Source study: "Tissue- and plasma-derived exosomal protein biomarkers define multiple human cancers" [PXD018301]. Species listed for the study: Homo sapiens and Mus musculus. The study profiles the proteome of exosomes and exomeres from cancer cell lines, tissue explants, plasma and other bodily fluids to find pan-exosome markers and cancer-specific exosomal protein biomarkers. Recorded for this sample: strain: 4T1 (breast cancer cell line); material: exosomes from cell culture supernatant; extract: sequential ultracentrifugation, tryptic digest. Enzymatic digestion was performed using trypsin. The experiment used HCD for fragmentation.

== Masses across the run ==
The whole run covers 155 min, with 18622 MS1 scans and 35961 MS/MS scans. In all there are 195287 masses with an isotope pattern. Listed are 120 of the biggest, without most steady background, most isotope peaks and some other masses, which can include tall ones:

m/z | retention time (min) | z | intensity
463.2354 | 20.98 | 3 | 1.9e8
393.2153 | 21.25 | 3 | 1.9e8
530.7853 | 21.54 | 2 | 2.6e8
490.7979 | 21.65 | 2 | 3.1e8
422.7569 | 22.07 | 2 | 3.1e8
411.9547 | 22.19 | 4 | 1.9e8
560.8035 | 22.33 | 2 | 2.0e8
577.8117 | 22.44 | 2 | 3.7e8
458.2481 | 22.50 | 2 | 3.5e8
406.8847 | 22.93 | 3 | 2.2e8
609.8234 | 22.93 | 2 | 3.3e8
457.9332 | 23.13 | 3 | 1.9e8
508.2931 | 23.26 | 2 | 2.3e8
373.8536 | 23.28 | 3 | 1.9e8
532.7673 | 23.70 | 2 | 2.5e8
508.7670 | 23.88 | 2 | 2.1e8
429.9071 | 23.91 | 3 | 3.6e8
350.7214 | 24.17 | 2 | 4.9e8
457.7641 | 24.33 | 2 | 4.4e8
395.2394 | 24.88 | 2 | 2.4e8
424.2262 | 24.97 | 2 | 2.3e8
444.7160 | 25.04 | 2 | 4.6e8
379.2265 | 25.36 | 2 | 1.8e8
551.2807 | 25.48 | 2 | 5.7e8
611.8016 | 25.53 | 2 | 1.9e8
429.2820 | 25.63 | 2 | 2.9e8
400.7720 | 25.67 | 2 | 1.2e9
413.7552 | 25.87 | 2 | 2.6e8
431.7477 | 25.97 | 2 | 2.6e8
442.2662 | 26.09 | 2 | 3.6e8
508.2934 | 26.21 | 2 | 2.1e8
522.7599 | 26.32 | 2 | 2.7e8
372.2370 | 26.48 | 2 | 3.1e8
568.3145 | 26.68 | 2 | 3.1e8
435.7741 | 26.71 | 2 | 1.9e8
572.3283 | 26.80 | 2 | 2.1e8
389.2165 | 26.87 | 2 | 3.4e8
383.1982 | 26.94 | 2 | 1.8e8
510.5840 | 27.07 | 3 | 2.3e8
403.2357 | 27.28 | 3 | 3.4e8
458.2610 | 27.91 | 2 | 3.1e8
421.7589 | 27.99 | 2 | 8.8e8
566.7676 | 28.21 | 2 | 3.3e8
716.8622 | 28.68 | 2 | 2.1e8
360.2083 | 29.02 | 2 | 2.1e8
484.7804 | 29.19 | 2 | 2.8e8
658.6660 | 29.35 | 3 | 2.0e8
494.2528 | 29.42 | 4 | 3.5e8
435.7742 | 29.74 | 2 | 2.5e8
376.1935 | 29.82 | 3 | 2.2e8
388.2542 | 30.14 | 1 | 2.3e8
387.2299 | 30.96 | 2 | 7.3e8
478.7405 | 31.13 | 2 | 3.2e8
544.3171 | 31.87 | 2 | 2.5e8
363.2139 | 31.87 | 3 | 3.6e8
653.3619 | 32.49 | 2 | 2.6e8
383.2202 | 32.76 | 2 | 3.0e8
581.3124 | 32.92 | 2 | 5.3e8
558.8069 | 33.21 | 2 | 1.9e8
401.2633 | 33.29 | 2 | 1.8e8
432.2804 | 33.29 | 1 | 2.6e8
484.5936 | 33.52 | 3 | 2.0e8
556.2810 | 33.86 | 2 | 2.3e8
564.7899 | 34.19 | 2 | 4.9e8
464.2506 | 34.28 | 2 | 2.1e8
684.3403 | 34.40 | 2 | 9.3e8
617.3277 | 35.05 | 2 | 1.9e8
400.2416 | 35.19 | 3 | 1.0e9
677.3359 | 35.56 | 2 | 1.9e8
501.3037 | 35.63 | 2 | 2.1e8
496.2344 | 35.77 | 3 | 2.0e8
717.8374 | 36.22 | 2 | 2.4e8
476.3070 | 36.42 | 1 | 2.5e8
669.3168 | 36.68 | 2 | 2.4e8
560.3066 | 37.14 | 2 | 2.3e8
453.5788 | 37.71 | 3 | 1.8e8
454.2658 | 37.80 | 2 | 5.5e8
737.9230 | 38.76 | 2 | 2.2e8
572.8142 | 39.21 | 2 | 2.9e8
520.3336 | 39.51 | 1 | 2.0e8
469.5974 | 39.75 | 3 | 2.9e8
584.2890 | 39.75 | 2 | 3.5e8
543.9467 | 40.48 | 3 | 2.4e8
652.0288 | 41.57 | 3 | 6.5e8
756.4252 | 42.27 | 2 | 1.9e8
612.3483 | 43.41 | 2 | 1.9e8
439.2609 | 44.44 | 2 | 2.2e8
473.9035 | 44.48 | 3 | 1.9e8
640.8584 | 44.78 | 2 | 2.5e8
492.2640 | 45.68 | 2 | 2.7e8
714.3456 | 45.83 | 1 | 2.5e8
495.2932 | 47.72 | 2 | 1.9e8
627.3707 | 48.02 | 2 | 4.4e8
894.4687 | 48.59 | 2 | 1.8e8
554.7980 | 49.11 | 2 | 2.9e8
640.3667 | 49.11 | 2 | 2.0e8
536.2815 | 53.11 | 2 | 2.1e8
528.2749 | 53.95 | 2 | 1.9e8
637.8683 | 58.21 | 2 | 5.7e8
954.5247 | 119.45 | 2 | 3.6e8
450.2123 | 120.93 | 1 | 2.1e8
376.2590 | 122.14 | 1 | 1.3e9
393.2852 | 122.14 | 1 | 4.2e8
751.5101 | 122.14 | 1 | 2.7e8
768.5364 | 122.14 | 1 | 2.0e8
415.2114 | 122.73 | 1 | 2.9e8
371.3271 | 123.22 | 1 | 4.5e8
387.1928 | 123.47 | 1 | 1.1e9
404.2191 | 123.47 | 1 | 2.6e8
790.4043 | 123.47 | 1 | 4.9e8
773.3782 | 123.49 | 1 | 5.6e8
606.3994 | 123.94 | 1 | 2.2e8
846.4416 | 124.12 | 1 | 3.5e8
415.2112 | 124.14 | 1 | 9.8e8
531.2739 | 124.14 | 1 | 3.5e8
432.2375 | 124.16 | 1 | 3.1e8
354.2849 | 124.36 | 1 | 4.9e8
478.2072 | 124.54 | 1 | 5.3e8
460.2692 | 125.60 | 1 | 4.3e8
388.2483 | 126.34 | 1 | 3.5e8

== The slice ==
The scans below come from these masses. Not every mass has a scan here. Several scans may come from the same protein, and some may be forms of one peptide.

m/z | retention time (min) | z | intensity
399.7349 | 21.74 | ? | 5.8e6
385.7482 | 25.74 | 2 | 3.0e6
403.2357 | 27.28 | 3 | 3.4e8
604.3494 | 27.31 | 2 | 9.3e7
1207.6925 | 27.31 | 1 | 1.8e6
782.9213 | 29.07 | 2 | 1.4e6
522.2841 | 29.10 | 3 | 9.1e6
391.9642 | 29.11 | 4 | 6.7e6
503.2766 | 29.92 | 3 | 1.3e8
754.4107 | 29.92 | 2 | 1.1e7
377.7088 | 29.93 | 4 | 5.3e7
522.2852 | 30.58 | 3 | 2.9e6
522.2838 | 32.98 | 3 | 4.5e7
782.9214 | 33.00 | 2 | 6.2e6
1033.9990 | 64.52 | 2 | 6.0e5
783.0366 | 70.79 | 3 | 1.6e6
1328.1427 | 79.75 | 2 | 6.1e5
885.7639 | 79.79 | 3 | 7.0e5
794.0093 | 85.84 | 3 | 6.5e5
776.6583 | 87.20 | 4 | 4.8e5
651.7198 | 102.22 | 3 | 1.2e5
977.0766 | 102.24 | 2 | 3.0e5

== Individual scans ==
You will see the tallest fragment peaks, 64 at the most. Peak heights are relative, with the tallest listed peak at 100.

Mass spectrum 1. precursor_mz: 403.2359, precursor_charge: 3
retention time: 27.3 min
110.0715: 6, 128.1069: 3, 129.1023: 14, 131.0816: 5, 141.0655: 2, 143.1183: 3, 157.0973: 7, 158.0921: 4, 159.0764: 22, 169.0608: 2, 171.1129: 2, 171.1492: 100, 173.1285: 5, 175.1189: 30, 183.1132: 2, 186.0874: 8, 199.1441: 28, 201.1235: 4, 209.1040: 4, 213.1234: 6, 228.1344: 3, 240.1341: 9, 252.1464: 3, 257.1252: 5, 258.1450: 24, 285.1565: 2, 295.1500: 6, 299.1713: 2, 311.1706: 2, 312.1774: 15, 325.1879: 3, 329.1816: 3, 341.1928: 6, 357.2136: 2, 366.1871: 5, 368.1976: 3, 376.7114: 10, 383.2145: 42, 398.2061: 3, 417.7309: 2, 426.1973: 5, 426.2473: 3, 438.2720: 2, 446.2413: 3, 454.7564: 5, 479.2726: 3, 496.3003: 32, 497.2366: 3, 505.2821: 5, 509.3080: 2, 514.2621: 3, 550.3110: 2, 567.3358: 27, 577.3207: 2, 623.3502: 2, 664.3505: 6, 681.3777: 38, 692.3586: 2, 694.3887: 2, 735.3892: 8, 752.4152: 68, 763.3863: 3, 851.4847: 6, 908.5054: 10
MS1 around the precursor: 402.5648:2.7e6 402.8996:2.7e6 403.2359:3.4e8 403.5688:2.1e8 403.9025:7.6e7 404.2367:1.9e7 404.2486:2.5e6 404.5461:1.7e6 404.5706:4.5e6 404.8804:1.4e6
What each peak is:
y1 +R	175.1189
y2 +H	312.1774
y3 +A	383.2145
y4 +L	496.3003
y5 +A	567.3358
y6 +N	681.3777
y6²⁺	341.1928
y7 +A	752.4152
y7²⁺	376.7114
y8 +V	851.4847
y8²⁺	426.2473
y9 +G	908.5054
y9²⁺	454.7564
y10²⁺ +T	505.2821
b2 +VV	199.1441
b4 +TG	357.2136
y1-NH3	158.0921
y2-NH3	295.1500
y3-NH3	366.1871
y4-NH3	479.2726
y5-NH3	550.3110
y6-NH3	664.3505
y7-NH3	735.3892
y7-NH3²⁺	368.1976
y8-NH3²⁺	417.7309
y9-NH3²⁺	446.2413
b5-H2O	438.2720
b6-H2O	509.3080
b7-H2O	623.3502
b8-H2O	694.3887
a2	171.1492
int. GV-CO	129.1023
int. TG-CO	131.0816
int. TG-H2O	141.0655
int. VA-CO	143.1183
int. GV	157.0973
int. TG	159.0764
int. VA	171.1129
int. VT-CO	173.1285
int. VT-H2O	183.1132
int. AN	186.0874
int. VT	201.1235
int. AH	209.1040
int. GVA	228.1344
int. VTG-H2O	240.1341
int. ANA	257.1252
int. VTG	258.1450
int. VAN	285.1565
int. NAL	299.1713
int. TGVA	329.1816
imm(H)	110.0715
Top candidate: VVTGVANALAHR
Reliability: 0.99
From: Hemoglobin fetal subunit beta (P02081, Bos taurus) (or a close relative), a common contaminant

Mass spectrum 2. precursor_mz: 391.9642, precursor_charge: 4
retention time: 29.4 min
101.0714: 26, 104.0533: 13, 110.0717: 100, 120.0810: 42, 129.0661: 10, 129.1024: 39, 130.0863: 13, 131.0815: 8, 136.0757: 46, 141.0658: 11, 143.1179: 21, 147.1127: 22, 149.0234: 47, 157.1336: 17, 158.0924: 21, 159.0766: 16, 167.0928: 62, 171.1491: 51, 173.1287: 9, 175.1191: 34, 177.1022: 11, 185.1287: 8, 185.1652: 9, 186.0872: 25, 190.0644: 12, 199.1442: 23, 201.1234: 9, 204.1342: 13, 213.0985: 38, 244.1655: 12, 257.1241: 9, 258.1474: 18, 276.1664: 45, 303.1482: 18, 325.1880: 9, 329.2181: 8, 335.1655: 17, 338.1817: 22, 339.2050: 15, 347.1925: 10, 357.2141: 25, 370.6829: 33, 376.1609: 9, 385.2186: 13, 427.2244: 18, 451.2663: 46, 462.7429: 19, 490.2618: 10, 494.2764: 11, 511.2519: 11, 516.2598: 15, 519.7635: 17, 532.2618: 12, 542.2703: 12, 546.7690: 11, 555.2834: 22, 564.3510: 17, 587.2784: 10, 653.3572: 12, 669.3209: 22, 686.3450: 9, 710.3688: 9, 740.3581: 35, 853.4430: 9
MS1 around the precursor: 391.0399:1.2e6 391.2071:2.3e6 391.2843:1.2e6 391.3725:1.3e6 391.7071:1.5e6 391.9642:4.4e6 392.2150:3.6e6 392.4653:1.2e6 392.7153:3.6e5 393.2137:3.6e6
Against scan 1, this peptide measures about 357.14 Da heavier. Recurring here: that scan's b2 and b4. Moved by the same mass, divided by the ion's charge: scan 1's y1 to 532.2618 (y3 here), y2 to 669.3209 (y4 here), y3 to 740.3581 (y5 here), y4 to 853.4430 (y6 here), y6²⁺ to 519.7635 (y8²⁺ here).
What each peak is:
y1 +H[Carbamidomethyl]	213.0985
y2 +Y	376.1609
y3 +R	532.2618
y4 +H	669.3209
y4²⁺	335.1655
y5 +A	740.3581
y5²⁺	370.6829
y6 +L	853.4430
y6²⁺	427.2244
y7²⁺ +A	462.7429
y8²⁺ +N	519.7635
y9²⁺ +A	555.2834
b2 +VV	199.1442
b4 +TG	357.2141
y8-NH3²⁺	511.2519
y9-NH3²⁺	546.7690
b4-H2O	339.2050
a2	171.1491
a4	329.2181
int. ANA	257.1241
imm(H)	110.0717
imm(Y)	136.0757
Top candidate: VVTGVANALAHRYH[Carbamidomethyl]
Reliability: 0.90
From: Hemoglobin fetal subunit beta (P02081, Bos taurus) (or a close relative), a common contaminant

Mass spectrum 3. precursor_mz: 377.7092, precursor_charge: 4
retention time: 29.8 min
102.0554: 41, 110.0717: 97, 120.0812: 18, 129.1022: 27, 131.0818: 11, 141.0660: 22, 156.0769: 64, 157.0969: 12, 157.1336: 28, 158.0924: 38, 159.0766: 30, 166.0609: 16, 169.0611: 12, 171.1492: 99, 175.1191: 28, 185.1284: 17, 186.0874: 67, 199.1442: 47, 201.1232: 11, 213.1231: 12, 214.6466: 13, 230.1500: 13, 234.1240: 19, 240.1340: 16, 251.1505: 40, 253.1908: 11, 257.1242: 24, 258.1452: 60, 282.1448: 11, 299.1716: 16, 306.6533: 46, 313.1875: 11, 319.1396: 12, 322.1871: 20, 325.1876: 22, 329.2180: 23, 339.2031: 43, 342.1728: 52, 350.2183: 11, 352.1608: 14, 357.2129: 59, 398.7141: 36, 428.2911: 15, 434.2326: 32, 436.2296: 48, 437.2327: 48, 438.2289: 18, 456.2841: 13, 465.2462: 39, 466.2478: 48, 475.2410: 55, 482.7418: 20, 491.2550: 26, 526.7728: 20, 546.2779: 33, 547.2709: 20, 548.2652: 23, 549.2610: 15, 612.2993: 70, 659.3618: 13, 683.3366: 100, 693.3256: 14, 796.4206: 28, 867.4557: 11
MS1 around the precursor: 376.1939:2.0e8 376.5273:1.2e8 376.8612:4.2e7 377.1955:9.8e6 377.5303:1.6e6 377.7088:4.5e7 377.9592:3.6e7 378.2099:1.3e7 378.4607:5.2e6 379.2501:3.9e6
Against scan 2, the neutral mass is about 57.02 Da lighter. Shared peaks include scan 2's b2 and b4. Moved by the same mass, divided by the ion's charge: that scan's y1 to 156.0769, y2 to 319.1396, y3 to 475.2410, y4 to 612.2993, y4²⁺ to 306.6533.
What each peak is:
y1 +H	156.0769
y2 +Y	319.1396
y3 +R	475.2410
y4 +H	612.2993
y4²⁺	306.6533
y5 +A	683.3366
y5²⁺	342.1728
y6 +L	796.4206
y6²⁺	398.7141
y7 +A	867.4557
y7²⁺	434.2326
y8²⁺ +N	491.2550
y9²⁺ +A	526.7728
y12³⁺ +TGV	437.2327
b2 +VV	199.1442
b4 +TG	357.2129
b5 +V	456.2841
y8-NH3²⁺	482.7418
b4-H2O	339.2031
a2	171.1492
a4	329.2180
int. GV-CO	129.1022
int. TG-CO	131.0818
int. TG-H2O	141.0660
int. GV	157.0969
int. AL-CO	157.1336
int. AN-CO	158.0924
int. TG	159.0766
int. AL	185.1284
int. AN	186.0874
int. VT	201.1232
int. VTG-H2O	240.1340
int. ANA	257.1242
int. VTG	258.1452
int. NAL	299.1716
int. LAH	322.1871
imm(H)	110.0717
Top candidate: VVTGVANALAHRYH
Reliability: 0.99
From: Hemoglobin fetal subunit beta (P02081, Bos taurus) (or a close relative), a common contaminant

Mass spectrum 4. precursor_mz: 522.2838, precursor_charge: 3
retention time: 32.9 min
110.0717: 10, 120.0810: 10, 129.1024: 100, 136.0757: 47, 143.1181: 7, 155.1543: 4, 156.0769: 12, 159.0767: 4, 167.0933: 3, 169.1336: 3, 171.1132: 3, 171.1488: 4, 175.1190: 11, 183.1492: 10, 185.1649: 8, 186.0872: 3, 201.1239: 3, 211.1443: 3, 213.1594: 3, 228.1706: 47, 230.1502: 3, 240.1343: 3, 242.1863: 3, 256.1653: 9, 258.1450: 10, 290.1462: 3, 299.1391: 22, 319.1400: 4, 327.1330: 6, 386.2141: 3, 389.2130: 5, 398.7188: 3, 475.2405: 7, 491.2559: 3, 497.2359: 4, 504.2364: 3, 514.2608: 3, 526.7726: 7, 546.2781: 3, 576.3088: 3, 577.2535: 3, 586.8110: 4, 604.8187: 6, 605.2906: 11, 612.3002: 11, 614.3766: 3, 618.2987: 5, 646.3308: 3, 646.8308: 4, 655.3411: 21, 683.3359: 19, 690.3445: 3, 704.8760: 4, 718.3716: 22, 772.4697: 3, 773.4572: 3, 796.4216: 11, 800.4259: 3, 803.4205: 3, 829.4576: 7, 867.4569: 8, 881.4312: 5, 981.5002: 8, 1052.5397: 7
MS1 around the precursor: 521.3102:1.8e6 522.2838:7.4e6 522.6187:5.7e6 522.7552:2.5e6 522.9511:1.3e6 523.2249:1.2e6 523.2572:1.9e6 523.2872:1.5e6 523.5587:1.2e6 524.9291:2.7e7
Compared with scan 3, the neutral mass is about 57.02 Da heavier. The peaks in common include that scan's y3, y4, y5, y6, y6²⁺, y7, y8²⁺ and y9²⁺. Shifted by that mass: that scan's b2 to 256.1653.
What each peak is:
y1 +H	156.0769
y2 +Y	319.1400
y3 +R	475.2405
y4 +H	612.3002
y5 +A	683.3359
y6 +L	796.4216
y6²⁺	398.7188
y7 +A	867.4569
y8 +N	981.5002
y8²⁺	491.2559
y9 +A	1052.5397
y9²⁺	526.7726
y10²⁺ +V	576.3088
y11²⁺ +G	604.8187
y12²⁺ +T	655.3411
y13²⁺ +V	704.8760
b2 +[Carbamidomethyl]-VV	256.1653
y12-H2O²⁺	646.3308
y12-NH3²⁺	646.8308
a1	129.1024
a2	228.1706
int. VA-CO	143.1181
int. TG	159.0767
int. VA	171.1132
int. AN	186.0872
int. VT	201.1239
int. VTG-H2O	240.1343
int. VTG	258.1450
imm(H)	110.0717
imm(Y)	136.0757
Top candidate: [Carbamidomethyl]-VVTGVANALAHRYH
Reliability: 0.85
Alternatives: other, probability 0.15
From: Hemoglobin fetal subunit beta (P02081, Bos taurus) (or a close relative), a common contaminant

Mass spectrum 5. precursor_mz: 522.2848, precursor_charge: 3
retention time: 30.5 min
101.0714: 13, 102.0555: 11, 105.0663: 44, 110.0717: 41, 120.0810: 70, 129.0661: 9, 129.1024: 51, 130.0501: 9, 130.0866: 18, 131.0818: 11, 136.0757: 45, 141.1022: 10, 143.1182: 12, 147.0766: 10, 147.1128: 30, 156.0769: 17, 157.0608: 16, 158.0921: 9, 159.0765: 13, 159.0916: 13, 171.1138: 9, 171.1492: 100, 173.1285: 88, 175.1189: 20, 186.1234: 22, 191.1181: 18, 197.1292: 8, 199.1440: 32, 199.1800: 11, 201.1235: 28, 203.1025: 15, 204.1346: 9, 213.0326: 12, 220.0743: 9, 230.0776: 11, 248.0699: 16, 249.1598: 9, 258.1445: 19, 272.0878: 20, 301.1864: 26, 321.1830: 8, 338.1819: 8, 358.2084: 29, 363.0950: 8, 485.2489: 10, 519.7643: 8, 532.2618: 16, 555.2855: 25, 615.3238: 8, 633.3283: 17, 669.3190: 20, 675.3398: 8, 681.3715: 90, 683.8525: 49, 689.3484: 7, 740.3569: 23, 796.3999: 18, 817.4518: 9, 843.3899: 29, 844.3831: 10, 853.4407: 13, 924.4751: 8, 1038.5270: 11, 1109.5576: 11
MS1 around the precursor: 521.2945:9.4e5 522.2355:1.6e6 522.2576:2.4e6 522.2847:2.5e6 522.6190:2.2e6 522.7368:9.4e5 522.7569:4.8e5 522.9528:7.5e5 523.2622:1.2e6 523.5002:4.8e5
What each peak is:
y1 +H	156.0769
y4 +H[Carbamidomethyl]RY	669.3190
y5 +A	740.3569
y6 +L	853.4407
y7 +A	924.4751
y8 +N	1038.5270
y8²⁺	519.7643
y9 +A	1109.5576
y9²⁺	555.2855
y11²⁺ +GV	633.3283
y12²⁺ +T	683.8525
b2 +VV	199.1440
y12-NH3²⁺	675.3398
a2	171.1492
int. VTG	258.1445
imm(H)	110.0717
imm(Y)	136.0757
Top candidate: VVTGVANALAH[Carbamidomethyl]RYH
Reliability: 0.30
Alternatives: VVTGVANALAHRYH[Carbamidomethyl], probability 0.20; other, probability 0.50
Positional isomers that this scan does not fully resolve.
From: Hemoglobin fetal subunit beta (P02081, Bos taurus) (or a close relative), a common contaminant, if the peptide is right

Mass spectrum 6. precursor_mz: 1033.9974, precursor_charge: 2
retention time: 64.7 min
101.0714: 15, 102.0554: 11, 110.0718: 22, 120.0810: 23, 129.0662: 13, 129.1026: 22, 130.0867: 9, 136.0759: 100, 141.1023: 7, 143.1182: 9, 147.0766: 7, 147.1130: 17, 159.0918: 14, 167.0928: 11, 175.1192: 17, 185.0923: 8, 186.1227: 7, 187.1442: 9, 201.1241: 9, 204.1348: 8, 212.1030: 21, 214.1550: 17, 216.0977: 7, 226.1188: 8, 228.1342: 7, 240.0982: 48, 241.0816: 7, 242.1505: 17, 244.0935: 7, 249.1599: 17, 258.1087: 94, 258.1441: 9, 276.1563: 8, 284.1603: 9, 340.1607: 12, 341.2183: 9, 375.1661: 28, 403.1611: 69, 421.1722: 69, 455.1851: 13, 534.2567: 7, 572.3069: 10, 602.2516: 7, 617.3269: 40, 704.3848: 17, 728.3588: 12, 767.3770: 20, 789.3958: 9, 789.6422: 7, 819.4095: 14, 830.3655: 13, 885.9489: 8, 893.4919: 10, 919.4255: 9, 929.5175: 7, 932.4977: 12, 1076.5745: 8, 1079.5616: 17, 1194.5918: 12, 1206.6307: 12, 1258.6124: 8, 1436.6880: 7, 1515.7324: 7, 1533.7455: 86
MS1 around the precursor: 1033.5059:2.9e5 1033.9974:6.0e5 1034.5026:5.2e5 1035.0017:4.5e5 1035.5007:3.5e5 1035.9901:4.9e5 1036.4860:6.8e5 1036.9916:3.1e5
What each peak is:
y1 +K	147.1130
y2 +E	276.1563
y6	704.3848
y7 +N[Deamidated]	819.4095
y8 +I	932.4977
y9 +F	1079.5616
b2 +EQ	258.1087
b3 +Y	421.1722
y1-H2O	129.1026
y1-NH3	130.0867
y2-H2O	258.1441
b2-H2O	240.0982
b2-NH3	241.0816
b3-H2O	403.1611
a1	102.0554
int. PN	212.1030
int. PNQ	340.1607
imm(Q)	101.0714
imm(F)	120.0810
imm(Y)	136.0759
Top candidate: EQYVPNQEFIN[Deamidated]SDLLEK
Reliability: 0.99
From: Arylamine N-acetyltransferase 2 (Nat2, P50295)

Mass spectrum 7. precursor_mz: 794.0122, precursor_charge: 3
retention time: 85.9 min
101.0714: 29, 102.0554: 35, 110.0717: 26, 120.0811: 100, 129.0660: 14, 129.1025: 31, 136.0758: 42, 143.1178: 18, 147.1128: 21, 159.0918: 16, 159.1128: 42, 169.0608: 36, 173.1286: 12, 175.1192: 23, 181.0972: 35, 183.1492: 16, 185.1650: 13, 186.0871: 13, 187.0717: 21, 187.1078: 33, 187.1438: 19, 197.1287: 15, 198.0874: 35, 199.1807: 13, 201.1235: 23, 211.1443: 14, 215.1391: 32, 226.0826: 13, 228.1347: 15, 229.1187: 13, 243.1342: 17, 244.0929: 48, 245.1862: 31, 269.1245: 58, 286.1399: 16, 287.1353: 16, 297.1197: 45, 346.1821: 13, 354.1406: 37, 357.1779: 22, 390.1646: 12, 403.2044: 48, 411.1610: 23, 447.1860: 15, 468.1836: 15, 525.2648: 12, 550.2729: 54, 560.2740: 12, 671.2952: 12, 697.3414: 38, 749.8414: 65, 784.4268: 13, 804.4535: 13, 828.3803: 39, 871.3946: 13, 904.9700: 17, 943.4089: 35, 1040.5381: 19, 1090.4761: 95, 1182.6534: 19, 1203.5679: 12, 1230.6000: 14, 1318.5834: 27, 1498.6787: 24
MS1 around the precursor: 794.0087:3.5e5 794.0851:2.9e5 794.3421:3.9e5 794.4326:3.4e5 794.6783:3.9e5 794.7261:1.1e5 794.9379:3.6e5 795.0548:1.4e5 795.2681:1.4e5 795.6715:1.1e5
What each peak is: no assignments
Top candidate: no reliable match

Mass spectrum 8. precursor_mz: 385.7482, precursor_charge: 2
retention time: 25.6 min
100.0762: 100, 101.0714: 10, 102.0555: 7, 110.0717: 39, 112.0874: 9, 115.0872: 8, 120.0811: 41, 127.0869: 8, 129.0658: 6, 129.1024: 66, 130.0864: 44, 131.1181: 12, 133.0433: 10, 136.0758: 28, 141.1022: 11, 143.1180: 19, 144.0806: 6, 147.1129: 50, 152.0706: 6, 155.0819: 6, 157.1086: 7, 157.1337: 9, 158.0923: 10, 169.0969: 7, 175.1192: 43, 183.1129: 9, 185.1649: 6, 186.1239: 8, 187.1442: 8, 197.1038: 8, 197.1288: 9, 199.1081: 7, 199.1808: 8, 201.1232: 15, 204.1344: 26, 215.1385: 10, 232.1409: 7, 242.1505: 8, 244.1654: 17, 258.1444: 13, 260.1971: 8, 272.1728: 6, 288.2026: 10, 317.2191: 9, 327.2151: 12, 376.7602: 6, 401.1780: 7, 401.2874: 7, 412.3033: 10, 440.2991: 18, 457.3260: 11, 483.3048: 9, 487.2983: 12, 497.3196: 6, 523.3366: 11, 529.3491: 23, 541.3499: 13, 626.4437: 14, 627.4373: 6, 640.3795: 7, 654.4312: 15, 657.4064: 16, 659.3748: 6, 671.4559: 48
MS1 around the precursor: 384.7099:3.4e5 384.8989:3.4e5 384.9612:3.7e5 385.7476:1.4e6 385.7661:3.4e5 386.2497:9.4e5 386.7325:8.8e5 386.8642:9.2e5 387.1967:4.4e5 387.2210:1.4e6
What each peak is: no assignments
Top candidate: no confident match

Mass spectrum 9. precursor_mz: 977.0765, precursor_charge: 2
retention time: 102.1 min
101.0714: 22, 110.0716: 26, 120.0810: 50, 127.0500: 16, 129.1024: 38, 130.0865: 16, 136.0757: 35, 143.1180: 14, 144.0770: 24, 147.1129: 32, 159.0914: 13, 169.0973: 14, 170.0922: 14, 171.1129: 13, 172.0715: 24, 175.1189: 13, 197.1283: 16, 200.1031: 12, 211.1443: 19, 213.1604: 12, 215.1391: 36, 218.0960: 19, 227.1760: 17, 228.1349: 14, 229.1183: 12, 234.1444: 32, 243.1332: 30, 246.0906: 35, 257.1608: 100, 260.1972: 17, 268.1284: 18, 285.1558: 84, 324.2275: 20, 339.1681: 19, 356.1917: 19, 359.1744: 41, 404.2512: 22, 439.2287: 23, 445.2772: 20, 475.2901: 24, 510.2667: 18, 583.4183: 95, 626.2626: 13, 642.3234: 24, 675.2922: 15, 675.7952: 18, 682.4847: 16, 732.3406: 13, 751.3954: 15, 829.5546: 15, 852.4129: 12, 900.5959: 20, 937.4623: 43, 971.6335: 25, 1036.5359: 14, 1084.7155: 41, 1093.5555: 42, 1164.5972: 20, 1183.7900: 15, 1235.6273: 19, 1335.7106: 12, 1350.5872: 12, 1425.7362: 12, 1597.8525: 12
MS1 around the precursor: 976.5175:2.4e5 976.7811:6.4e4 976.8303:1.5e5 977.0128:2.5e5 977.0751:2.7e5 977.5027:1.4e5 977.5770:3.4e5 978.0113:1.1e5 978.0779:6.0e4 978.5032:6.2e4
What each peak is:
y1 +K	147.1129
y2 +L	260.1972
y5 +PLL	583.4183
y6 +V	682.4847
y7 +F	829.5546
y8 +A	900.5959
y9 +A	971.6335
y10 +L	1084.7155
y11 +V	1183.7900
b2 +EL	243.1332
y1-H2O	129.1024
y1-NH3	130.0865
b8-NH3	852.4129
b10-NH3	1036.5359
a2	215.1391
int. PLL	324.2275
imm(Q)	101.0714
imm(F)	120.0810
Top candidate: ELLDGNQVLAAFVPLLLK
Reliability: 0.99
From: Condensin complex subunit 1 (Ncapd2, Q8K2Z4)

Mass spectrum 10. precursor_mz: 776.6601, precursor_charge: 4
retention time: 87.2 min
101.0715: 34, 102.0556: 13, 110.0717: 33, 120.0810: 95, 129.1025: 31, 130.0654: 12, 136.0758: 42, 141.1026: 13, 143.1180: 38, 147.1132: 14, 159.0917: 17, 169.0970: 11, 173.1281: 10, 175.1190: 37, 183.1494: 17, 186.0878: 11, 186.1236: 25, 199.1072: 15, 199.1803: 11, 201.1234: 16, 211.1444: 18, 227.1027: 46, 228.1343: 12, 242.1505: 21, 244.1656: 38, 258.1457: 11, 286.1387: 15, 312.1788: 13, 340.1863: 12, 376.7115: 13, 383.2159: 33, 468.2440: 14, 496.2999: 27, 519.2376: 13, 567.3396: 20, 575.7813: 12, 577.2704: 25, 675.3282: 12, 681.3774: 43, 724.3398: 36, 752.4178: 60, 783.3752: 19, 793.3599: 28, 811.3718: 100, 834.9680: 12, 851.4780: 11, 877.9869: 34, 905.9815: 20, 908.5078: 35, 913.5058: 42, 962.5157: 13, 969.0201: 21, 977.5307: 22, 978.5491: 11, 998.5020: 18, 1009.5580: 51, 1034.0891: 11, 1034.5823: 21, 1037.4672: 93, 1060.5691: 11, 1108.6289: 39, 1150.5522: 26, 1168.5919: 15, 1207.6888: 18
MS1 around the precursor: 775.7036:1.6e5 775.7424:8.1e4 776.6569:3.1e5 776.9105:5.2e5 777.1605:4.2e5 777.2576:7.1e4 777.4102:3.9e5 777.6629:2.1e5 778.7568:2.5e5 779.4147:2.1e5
Against scan 1, this peptide measures about 1895.93 Da heavier. Recurring here: scan 1's y3, y4, y5, y6, y7, y7²⁺, y8 and y9.
What each peak is:
y1 +R	175.1190
y2 +H	312.1788
y3 +A	383.2159
y4 +L	496.2999
y5 +A	567.3396
y6 +N	681.3774
y7 +A	752.4178
y7²⁺	376.7115
y8 +V	851.4780
y9 +G	908.5078
y10 +T	1009.5580
y11 +V	1108.6289
y12 +V	1207.6888
y16²⁺	877.9869
y17²⁺ +A	913.5058
y18²⁺ +Q	977.5307
y19²⁺ +L	1034.0891
b5	577.2704
b6 +F	724.3398
b7 +S	811.3718
b9 +PE	1037.4672
b9²⁺	519.2376
b10 +L	1150.5522
b10²⁺	575.7813
b12²⁺ +QA	675.3282
b17²⁺	998.5020
y18-NH3²⁺	969.0201
b7-H2O	793.3599
b14-H2O²⁺	783.3752
int. VT-CO	173.1281
int. AN	186.0878
int. PE-CO	199.1072
int. VT	201.1234
int. PE	227.1027
int. GVA	228.1343
int. LQ	242.1505
int. VTG	258.1457
int. PEL	340.1863
int. PELQ	468.2440
imm(Q)	101.0715
imm(E)	102.0556
imm(H)	110.0717
imm(F)	120.0810
y19²⁺+i	1034.5823
Top candidate: RFGSEFSPELQASFQK[Carbamidomethyl]VVTGVANALAHR
Reliability: 0.70
Alternatives: other, probability 0.30
From: Hemoglobin fetal subunit beta (P02081, Bos taurus) (or a close relative), a common contaminant, if the peptide is right

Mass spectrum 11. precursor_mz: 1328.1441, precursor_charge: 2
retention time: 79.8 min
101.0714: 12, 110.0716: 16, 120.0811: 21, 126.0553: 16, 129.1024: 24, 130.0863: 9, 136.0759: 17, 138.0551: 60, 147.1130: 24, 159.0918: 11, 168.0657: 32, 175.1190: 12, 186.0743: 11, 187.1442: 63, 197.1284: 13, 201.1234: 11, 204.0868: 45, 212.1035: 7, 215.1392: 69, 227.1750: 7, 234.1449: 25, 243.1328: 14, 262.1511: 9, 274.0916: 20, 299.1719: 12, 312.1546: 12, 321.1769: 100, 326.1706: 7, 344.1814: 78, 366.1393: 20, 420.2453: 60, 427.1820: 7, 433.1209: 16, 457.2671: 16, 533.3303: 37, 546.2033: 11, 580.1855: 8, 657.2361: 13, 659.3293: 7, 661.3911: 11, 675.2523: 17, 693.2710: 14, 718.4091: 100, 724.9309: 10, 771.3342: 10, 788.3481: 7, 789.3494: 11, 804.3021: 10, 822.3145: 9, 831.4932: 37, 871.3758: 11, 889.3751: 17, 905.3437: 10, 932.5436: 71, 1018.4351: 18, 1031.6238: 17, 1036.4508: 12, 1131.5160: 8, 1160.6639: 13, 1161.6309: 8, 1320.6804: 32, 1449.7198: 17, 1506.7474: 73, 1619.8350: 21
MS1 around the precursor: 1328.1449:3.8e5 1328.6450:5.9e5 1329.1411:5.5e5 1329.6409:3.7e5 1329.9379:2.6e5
What each peak is:
y1 +K	147.1130
y2 +S	234.1449
y3 +S	321.1769
y4 +V	420.2453
y5 +I	533.3303
y6 +Q	661.3911
y7 +G	718.4091
y8 +L	831.4932
y9 +T	932.5436
y11 +EV	1160.6639
y12 +C[Carbamidomethyl]	1320.6804
y13 +E	1449.7198
y14 +G	1506.7474
y15 +L	1619.8350
b2 +TI	215.1392
b3 +E	344.1814
b4 +L	457.2671
b6 +SD	659.3293
b8 +DD	889.3751
b9 +F	1036.4508
y1-H2O	129.1024
y1-NH3	130.0863
b2-H2O	197.1284
b3-H2O	326.1706
b8-H2O	871.3758
b9-H2O	1018.4351
b10-H2O	1131.5160
a2	187.1442
int. LS	201.1234
int. IE	243.1328
int. LGQ	299.1719
int. SDDD	433.1209
imm(Q)	101.0714
imm(F)	120.0811
Top candidate: TIELSDDDFLGEC[Carbamidomethyl]EVTLGQIVSSK
Reliability: 0.99
From: Copine-3 (Cpne3, Q8BT60)

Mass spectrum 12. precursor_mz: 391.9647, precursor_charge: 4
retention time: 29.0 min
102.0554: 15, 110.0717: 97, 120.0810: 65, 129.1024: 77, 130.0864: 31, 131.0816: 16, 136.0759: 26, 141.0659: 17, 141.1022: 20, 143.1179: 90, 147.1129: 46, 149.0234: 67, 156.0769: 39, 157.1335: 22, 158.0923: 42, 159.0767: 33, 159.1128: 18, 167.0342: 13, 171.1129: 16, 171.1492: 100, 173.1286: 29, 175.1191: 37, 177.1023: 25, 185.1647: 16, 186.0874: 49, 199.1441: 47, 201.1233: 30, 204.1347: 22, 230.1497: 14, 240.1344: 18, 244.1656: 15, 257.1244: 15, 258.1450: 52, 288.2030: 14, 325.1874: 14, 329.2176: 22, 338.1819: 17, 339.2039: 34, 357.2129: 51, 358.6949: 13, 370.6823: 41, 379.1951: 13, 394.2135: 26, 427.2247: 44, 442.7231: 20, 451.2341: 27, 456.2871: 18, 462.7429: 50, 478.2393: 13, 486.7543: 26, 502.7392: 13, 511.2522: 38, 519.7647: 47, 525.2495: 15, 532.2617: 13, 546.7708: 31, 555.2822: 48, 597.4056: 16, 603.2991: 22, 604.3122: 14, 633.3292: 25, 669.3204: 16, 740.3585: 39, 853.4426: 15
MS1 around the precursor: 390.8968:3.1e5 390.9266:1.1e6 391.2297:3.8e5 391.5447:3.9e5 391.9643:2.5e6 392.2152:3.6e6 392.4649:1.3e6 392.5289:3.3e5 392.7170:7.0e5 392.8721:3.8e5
What each peak is:
y1 +H	156.0769
y4 +H[Carbamidomethyl]RY	669.3204
y5 +A	740.3585
y5²⁺	370.6823
y6 +L	853.4426
y6²⁺	427.2247
y7²⁺ +A	462.7429
y8²⁺ +N	519.7647
y9²⁺ +A	555.2822
y11²⁺ +GV	633.3292
b2 +VV	199.1441
b4 +TG	357.2129
y8-NH3²⁺	511.2522
y9-NH3²⁺	546.7708
b4-H2O	339.2039
a2	171.1492
a4	329.2176
int. TG-CO	131.0816
int. TG-H2O	141.0659
int. VA-CO	143.1179
int. AN-CO	158.0923
int. TG	159.0767
int. VA	171.1129
int. VT-CO	173.1286
int. AN	186.0874
int. VT	201.1233
int. VTG-H2O	240.1344
int. ANA	257.1244
int. VTG	258.1450
imm(H)	110.0717
imm(Y)	136.0759
Top candidate: VVTGVANALAH[Carbamidomethyl]RYH
Reliability: 0.40
Alternatives: VVTGVANALAHRYH[Carbamidomethyl], probability 0.15; other, probability 0.45
Positional isomers that this scan does not fully resolve.
From: Hemoglobin fetal subunit beta (P02081, Bos taurus) (or a close relative), a common contaminant, if the peptide is right

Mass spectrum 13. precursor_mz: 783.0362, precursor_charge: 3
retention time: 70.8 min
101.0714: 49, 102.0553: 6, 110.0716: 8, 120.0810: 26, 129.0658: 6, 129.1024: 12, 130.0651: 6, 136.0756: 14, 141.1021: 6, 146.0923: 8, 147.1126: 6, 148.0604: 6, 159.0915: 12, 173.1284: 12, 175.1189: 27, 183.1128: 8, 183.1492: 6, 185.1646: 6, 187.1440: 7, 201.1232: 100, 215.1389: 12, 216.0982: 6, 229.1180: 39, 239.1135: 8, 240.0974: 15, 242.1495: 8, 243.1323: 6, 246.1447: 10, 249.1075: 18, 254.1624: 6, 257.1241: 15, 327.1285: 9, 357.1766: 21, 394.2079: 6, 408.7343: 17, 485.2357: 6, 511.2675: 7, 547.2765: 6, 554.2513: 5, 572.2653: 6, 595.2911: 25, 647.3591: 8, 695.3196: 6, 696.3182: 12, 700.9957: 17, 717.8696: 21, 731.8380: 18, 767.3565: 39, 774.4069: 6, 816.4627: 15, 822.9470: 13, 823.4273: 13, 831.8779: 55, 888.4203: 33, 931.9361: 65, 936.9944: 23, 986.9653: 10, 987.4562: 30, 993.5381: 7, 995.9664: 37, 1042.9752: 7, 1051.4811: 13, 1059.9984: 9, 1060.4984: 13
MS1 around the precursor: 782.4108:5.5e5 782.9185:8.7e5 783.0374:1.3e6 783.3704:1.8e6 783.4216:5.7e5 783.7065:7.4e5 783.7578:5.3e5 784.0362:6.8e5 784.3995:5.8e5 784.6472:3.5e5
What each peak is:
y1 +R	175.1189
y3 +WW	547.2765
y5 +LR	816.4627
y5²⁺	408.7343
y8²⁺ +EED	595.2911
y10²⁺ +SD	696.3182
y11²⁺ +A	731.8380
y12²⁺ +A	767.3565
y13²⁺ +E	831.8779
y14²⁺ +I	888.4203
y15²⁺ +S	931.9361
y16²⁺ +Q	995.9664
y17²⁺ +Q	1059.9984
b2 +DL	229.1180
b3 +Q	357.1766
b4 +Q	485.2357
b5 +S	572.2653
y16-H2O²⁺	986.9653
y16-NH3²⁺	987.4562
y17-NH3²⁺	1051.4811
b5-H2O	554.2513
a2	201.1232
int. IE-CO	215.1389
int. QS	216.0982
int. LQ	242.1495
int. IE	243.1323
int. QQ	257.1241
imm(Q)	101.0714
imm(E)	102.0553
imm(W)	159.0915
y17²⁺+i	1060.4984
Top candidate: DLQQSIEAASDEEDLRWWR
Reliability: 0.99
From: Protein kinase C and casein kinase II substrate protein 3 (Pacsin3, Q99JB8)

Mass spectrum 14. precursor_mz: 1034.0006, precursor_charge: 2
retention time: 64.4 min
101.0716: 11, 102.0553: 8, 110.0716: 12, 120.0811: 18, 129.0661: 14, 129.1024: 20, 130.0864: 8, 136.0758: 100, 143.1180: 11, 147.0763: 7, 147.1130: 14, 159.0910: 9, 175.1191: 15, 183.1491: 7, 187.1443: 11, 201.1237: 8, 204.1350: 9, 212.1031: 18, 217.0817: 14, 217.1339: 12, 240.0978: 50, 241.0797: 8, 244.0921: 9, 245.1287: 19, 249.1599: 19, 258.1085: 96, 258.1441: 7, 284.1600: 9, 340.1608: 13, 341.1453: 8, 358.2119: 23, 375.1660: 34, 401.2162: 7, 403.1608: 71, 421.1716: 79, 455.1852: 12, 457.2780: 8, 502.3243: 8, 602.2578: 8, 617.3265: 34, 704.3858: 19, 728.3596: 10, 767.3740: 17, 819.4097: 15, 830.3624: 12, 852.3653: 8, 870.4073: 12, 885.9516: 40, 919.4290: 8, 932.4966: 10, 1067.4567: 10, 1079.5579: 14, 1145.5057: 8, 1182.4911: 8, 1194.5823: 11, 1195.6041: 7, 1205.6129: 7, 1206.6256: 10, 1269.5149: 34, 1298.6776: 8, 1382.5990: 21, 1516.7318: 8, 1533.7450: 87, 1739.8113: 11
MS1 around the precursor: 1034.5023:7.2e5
Same precursor as scan 6 and at about the same time. Recurring here: scan 6's b2, b3, y1, y6, y7, y8 and y9.
What each peak is:
y1 +K	147.1130
y4 +LLE	502.3243
y6 +SD	704.3858
y7 +N[Deamidated]	819.4097
y8 +I	932.4966
y9 +F	1079.5579
b2 +EQ	258.1085
b3 +Y	421.1716
y1-H2O	129.1024
y1-NH3	130.0864
y2-H2O	258.1441
b2-H2O	240.0978
b2-NH3	241.0797
b3-H2O	403.1608
a1	102.0553
int. PN	212.1031
int. PNQ	340.1608
imm(Q)	101.0716
imm(F)	120.0811
imm(Y)	136.0758
Top candidate: EQYVPNQEFIN[Deamidated]SDLLEK
Reliability: 0.99
From: Arylamine N-acetyltransferase 2 (Nat2, P50295)

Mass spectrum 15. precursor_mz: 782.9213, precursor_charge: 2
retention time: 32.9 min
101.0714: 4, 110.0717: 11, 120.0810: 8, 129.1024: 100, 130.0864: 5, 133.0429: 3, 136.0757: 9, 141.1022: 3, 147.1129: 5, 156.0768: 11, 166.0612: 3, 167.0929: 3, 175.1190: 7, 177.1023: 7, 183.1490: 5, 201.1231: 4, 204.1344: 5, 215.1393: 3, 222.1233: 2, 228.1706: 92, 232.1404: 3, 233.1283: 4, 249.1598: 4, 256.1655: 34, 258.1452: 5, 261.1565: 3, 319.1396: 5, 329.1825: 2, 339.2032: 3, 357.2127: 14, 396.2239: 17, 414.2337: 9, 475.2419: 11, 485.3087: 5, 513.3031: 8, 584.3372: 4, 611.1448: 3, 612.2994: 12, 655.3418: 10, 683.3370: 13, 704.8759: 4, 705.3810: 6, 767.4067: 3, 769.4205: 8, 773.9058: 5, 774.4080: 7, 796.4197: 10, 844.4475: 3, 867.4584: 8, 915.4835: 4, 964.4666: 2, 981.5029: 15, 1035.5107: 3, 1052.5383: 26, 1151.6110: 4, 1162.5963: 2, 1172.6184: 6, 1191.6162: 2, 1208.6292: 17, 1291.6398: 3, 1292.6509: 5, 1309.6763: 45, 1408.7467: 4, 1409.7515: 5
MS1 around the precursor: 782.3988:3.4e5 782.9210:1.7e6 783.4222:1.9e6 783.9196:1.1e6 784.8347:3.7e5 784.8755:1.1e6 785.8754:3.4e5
The same neutral mass as scan 4, at another charge and at about the same time. Recurring here: scan 4's y4, y5, y6, y7, y8, y9, y12²⁺ and y13²⁺.
What each peak is:
y1 +H	156.0768
y2 +Y	319.1396
y3 +R	475.2419
y4 +H	612.2994
y5 +A	683.3370
y6 +L	796.4197
y7 +A	867.4584
y8 +N	981.5029
y9 +A	1052.5383
y10 +V	1151.6110
y11 +G	1208.6292
y12 +T	1309.6763
y12²⁺	655.3418
y13 +V	1408.7467
y13²⁺	704.8759
b2 +[Carbamidomethyl]-VV	256.1655
b3 +T	357.2127
b4 +G	414.2337
b5 +V	513.3031
b6 +A	584.3372
b8 +NA	769.4205
b13²⁺	705.3810
y8-NH3	964.4666
y9-NH3	1035.5107
y12-NH3	1292.6509
b3-H2O	339.2032
b4-H2O	396.2239
a1	129.1024
a2	228.1706
a5	485.3087
prec-NH3²⁺	774.4080
int. VT	201.1231
int. VTG	258.1452
int. TGVA	329.1825
imm(H)	110.0717
imm(Y)	136.0757
y13+i	1409.7515
Top candidate: [Carbamidomethyl]-VVTGVANALAHRYH
Reliability: 0.80
Alternatives: other, probability 0.20
From: Hemoglobin fetal subunit beta (P02081, Bos taurus) (or a close relative), a common contaminant, if the peptide is right

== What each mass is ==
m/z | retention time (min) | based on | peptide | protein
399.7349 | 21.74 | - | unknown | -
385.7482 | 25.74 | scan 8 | unknown | -
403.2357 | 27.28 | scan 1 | VVTGVANALAHR | Hemoglobin fetal subunit beta (P02081) of Bos taurus (or a close relative), a contaminant
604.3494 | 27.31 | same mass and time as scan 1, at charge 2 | VVTGVANALAHR | Hemoglobin fetal subunit beta (P02081) of Bos taurus (or a close relative), a contaminant
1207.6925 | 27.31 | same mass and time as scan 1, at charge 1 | VVTGVANALAHR | Hemoglobin fetal subunit beta (P02081) of Bos taurus (or a close relative), a contaminant
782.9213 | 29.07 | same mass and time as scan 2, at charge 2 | VVTGVANALAHRYH[Carbamidomethyl] | Hemoglobin fetal subunit beta (P02081) of Bos taurus (or a close relative), a contaminant
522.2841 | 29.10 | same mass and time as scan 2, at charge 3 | VVTGVANALAHRYH[Carbamidomethyl] | Hemoglobin fetal subunit beta (P02081) of Bos taurus (or a close relative), a contaminant
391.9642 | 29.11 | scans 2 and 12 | VVTGVANALAHRYH[Carbamidomethyl] | Hemoglobin fetal subunit beta (P02081) of Bos taurus (or a close relative), a contaminant
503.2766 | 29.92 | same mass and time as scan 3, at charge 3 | VVTGVANALAHRYH | Hemoglobin fetal subunit beta (P02081) of Bos taurus (or a close relative), a contaminant
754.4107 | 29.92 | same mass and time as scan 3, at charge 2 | VVTGVANALAHRYH | Hemoglobin fetal subunit beta (P02081) of Bos taurus (or a close relative), a contaminant
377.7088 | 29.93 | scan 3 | VVTGVANALAHRYH | Hemoglobin fetal subunit beta (P02081) of Bos taurus (or a close relative), a contaminant
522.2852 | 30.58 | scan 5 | VVTGVANALAH[Carbamidomethyl]RYH (only a guess) | Hemoglobin fetal subunit beta (P02081) of Bos taurus (or a close relative), a contaminant, if the peptide is right
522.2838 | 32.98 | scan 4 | [Carbamidomethyl]-VVTGVANALAHRYH | Hemoglobin fetal subunit beta (P02081) of Bos taurus (or a close relative), a contaminant
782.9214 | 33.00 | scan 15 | [Carbamidomethyl]-VVTGVANALAHRYH (uncertain) | Hemoglobin fetal subunit beta (P02081) of Bos taurus (or a close relative), a contaminant, if the peptide is right
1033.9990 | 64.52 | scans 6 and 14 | EQYVPNQEFIN[Deamidated]SDLLEK | Nat2
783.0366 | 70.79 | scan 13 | DLQQSIEAASDEEDLRWWR | Pacsin3
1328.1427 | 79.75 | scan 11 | TIELSDDDFLGEC[Carbamidomethyl]EVTLGQIVSSK | Cpne3
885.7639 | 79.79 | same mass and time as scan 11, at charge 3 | TIELSDDDFLGEC[Carbamidomethyl]EVTLGQIVSSK | Cpne3
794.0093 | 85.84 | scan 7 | unknown | -
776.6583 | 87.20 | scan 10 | RFGSEFSPELQASFQK[Carbamidomethyl]VVTGVANALAHR (uncertain) | Hemoglobin fetal subunit beta (P02081) of Bos taurus (or a close relative), a contaminant, if the peptide is right
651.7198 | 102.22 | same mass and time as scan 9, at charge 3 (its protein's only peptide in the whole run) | ELLDGNQVLAAFVPLLLK | Ncapd2 (rests on one peptide)
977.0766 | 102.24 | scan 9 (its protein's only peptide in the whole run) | ELLDGNQVLAAFVPLLLK | Ncapd2 (rests on one peptide)

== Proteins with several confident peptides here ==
- Scans 1, 2, 3 and 4: 2 peptides of Hemoglobin fetal subunit beta (P02081, Bos taurus), a common contaminant. These scans cover residues 132-145 of its 145 residues. Scans 5, 10, 12 and 15 may belong here too.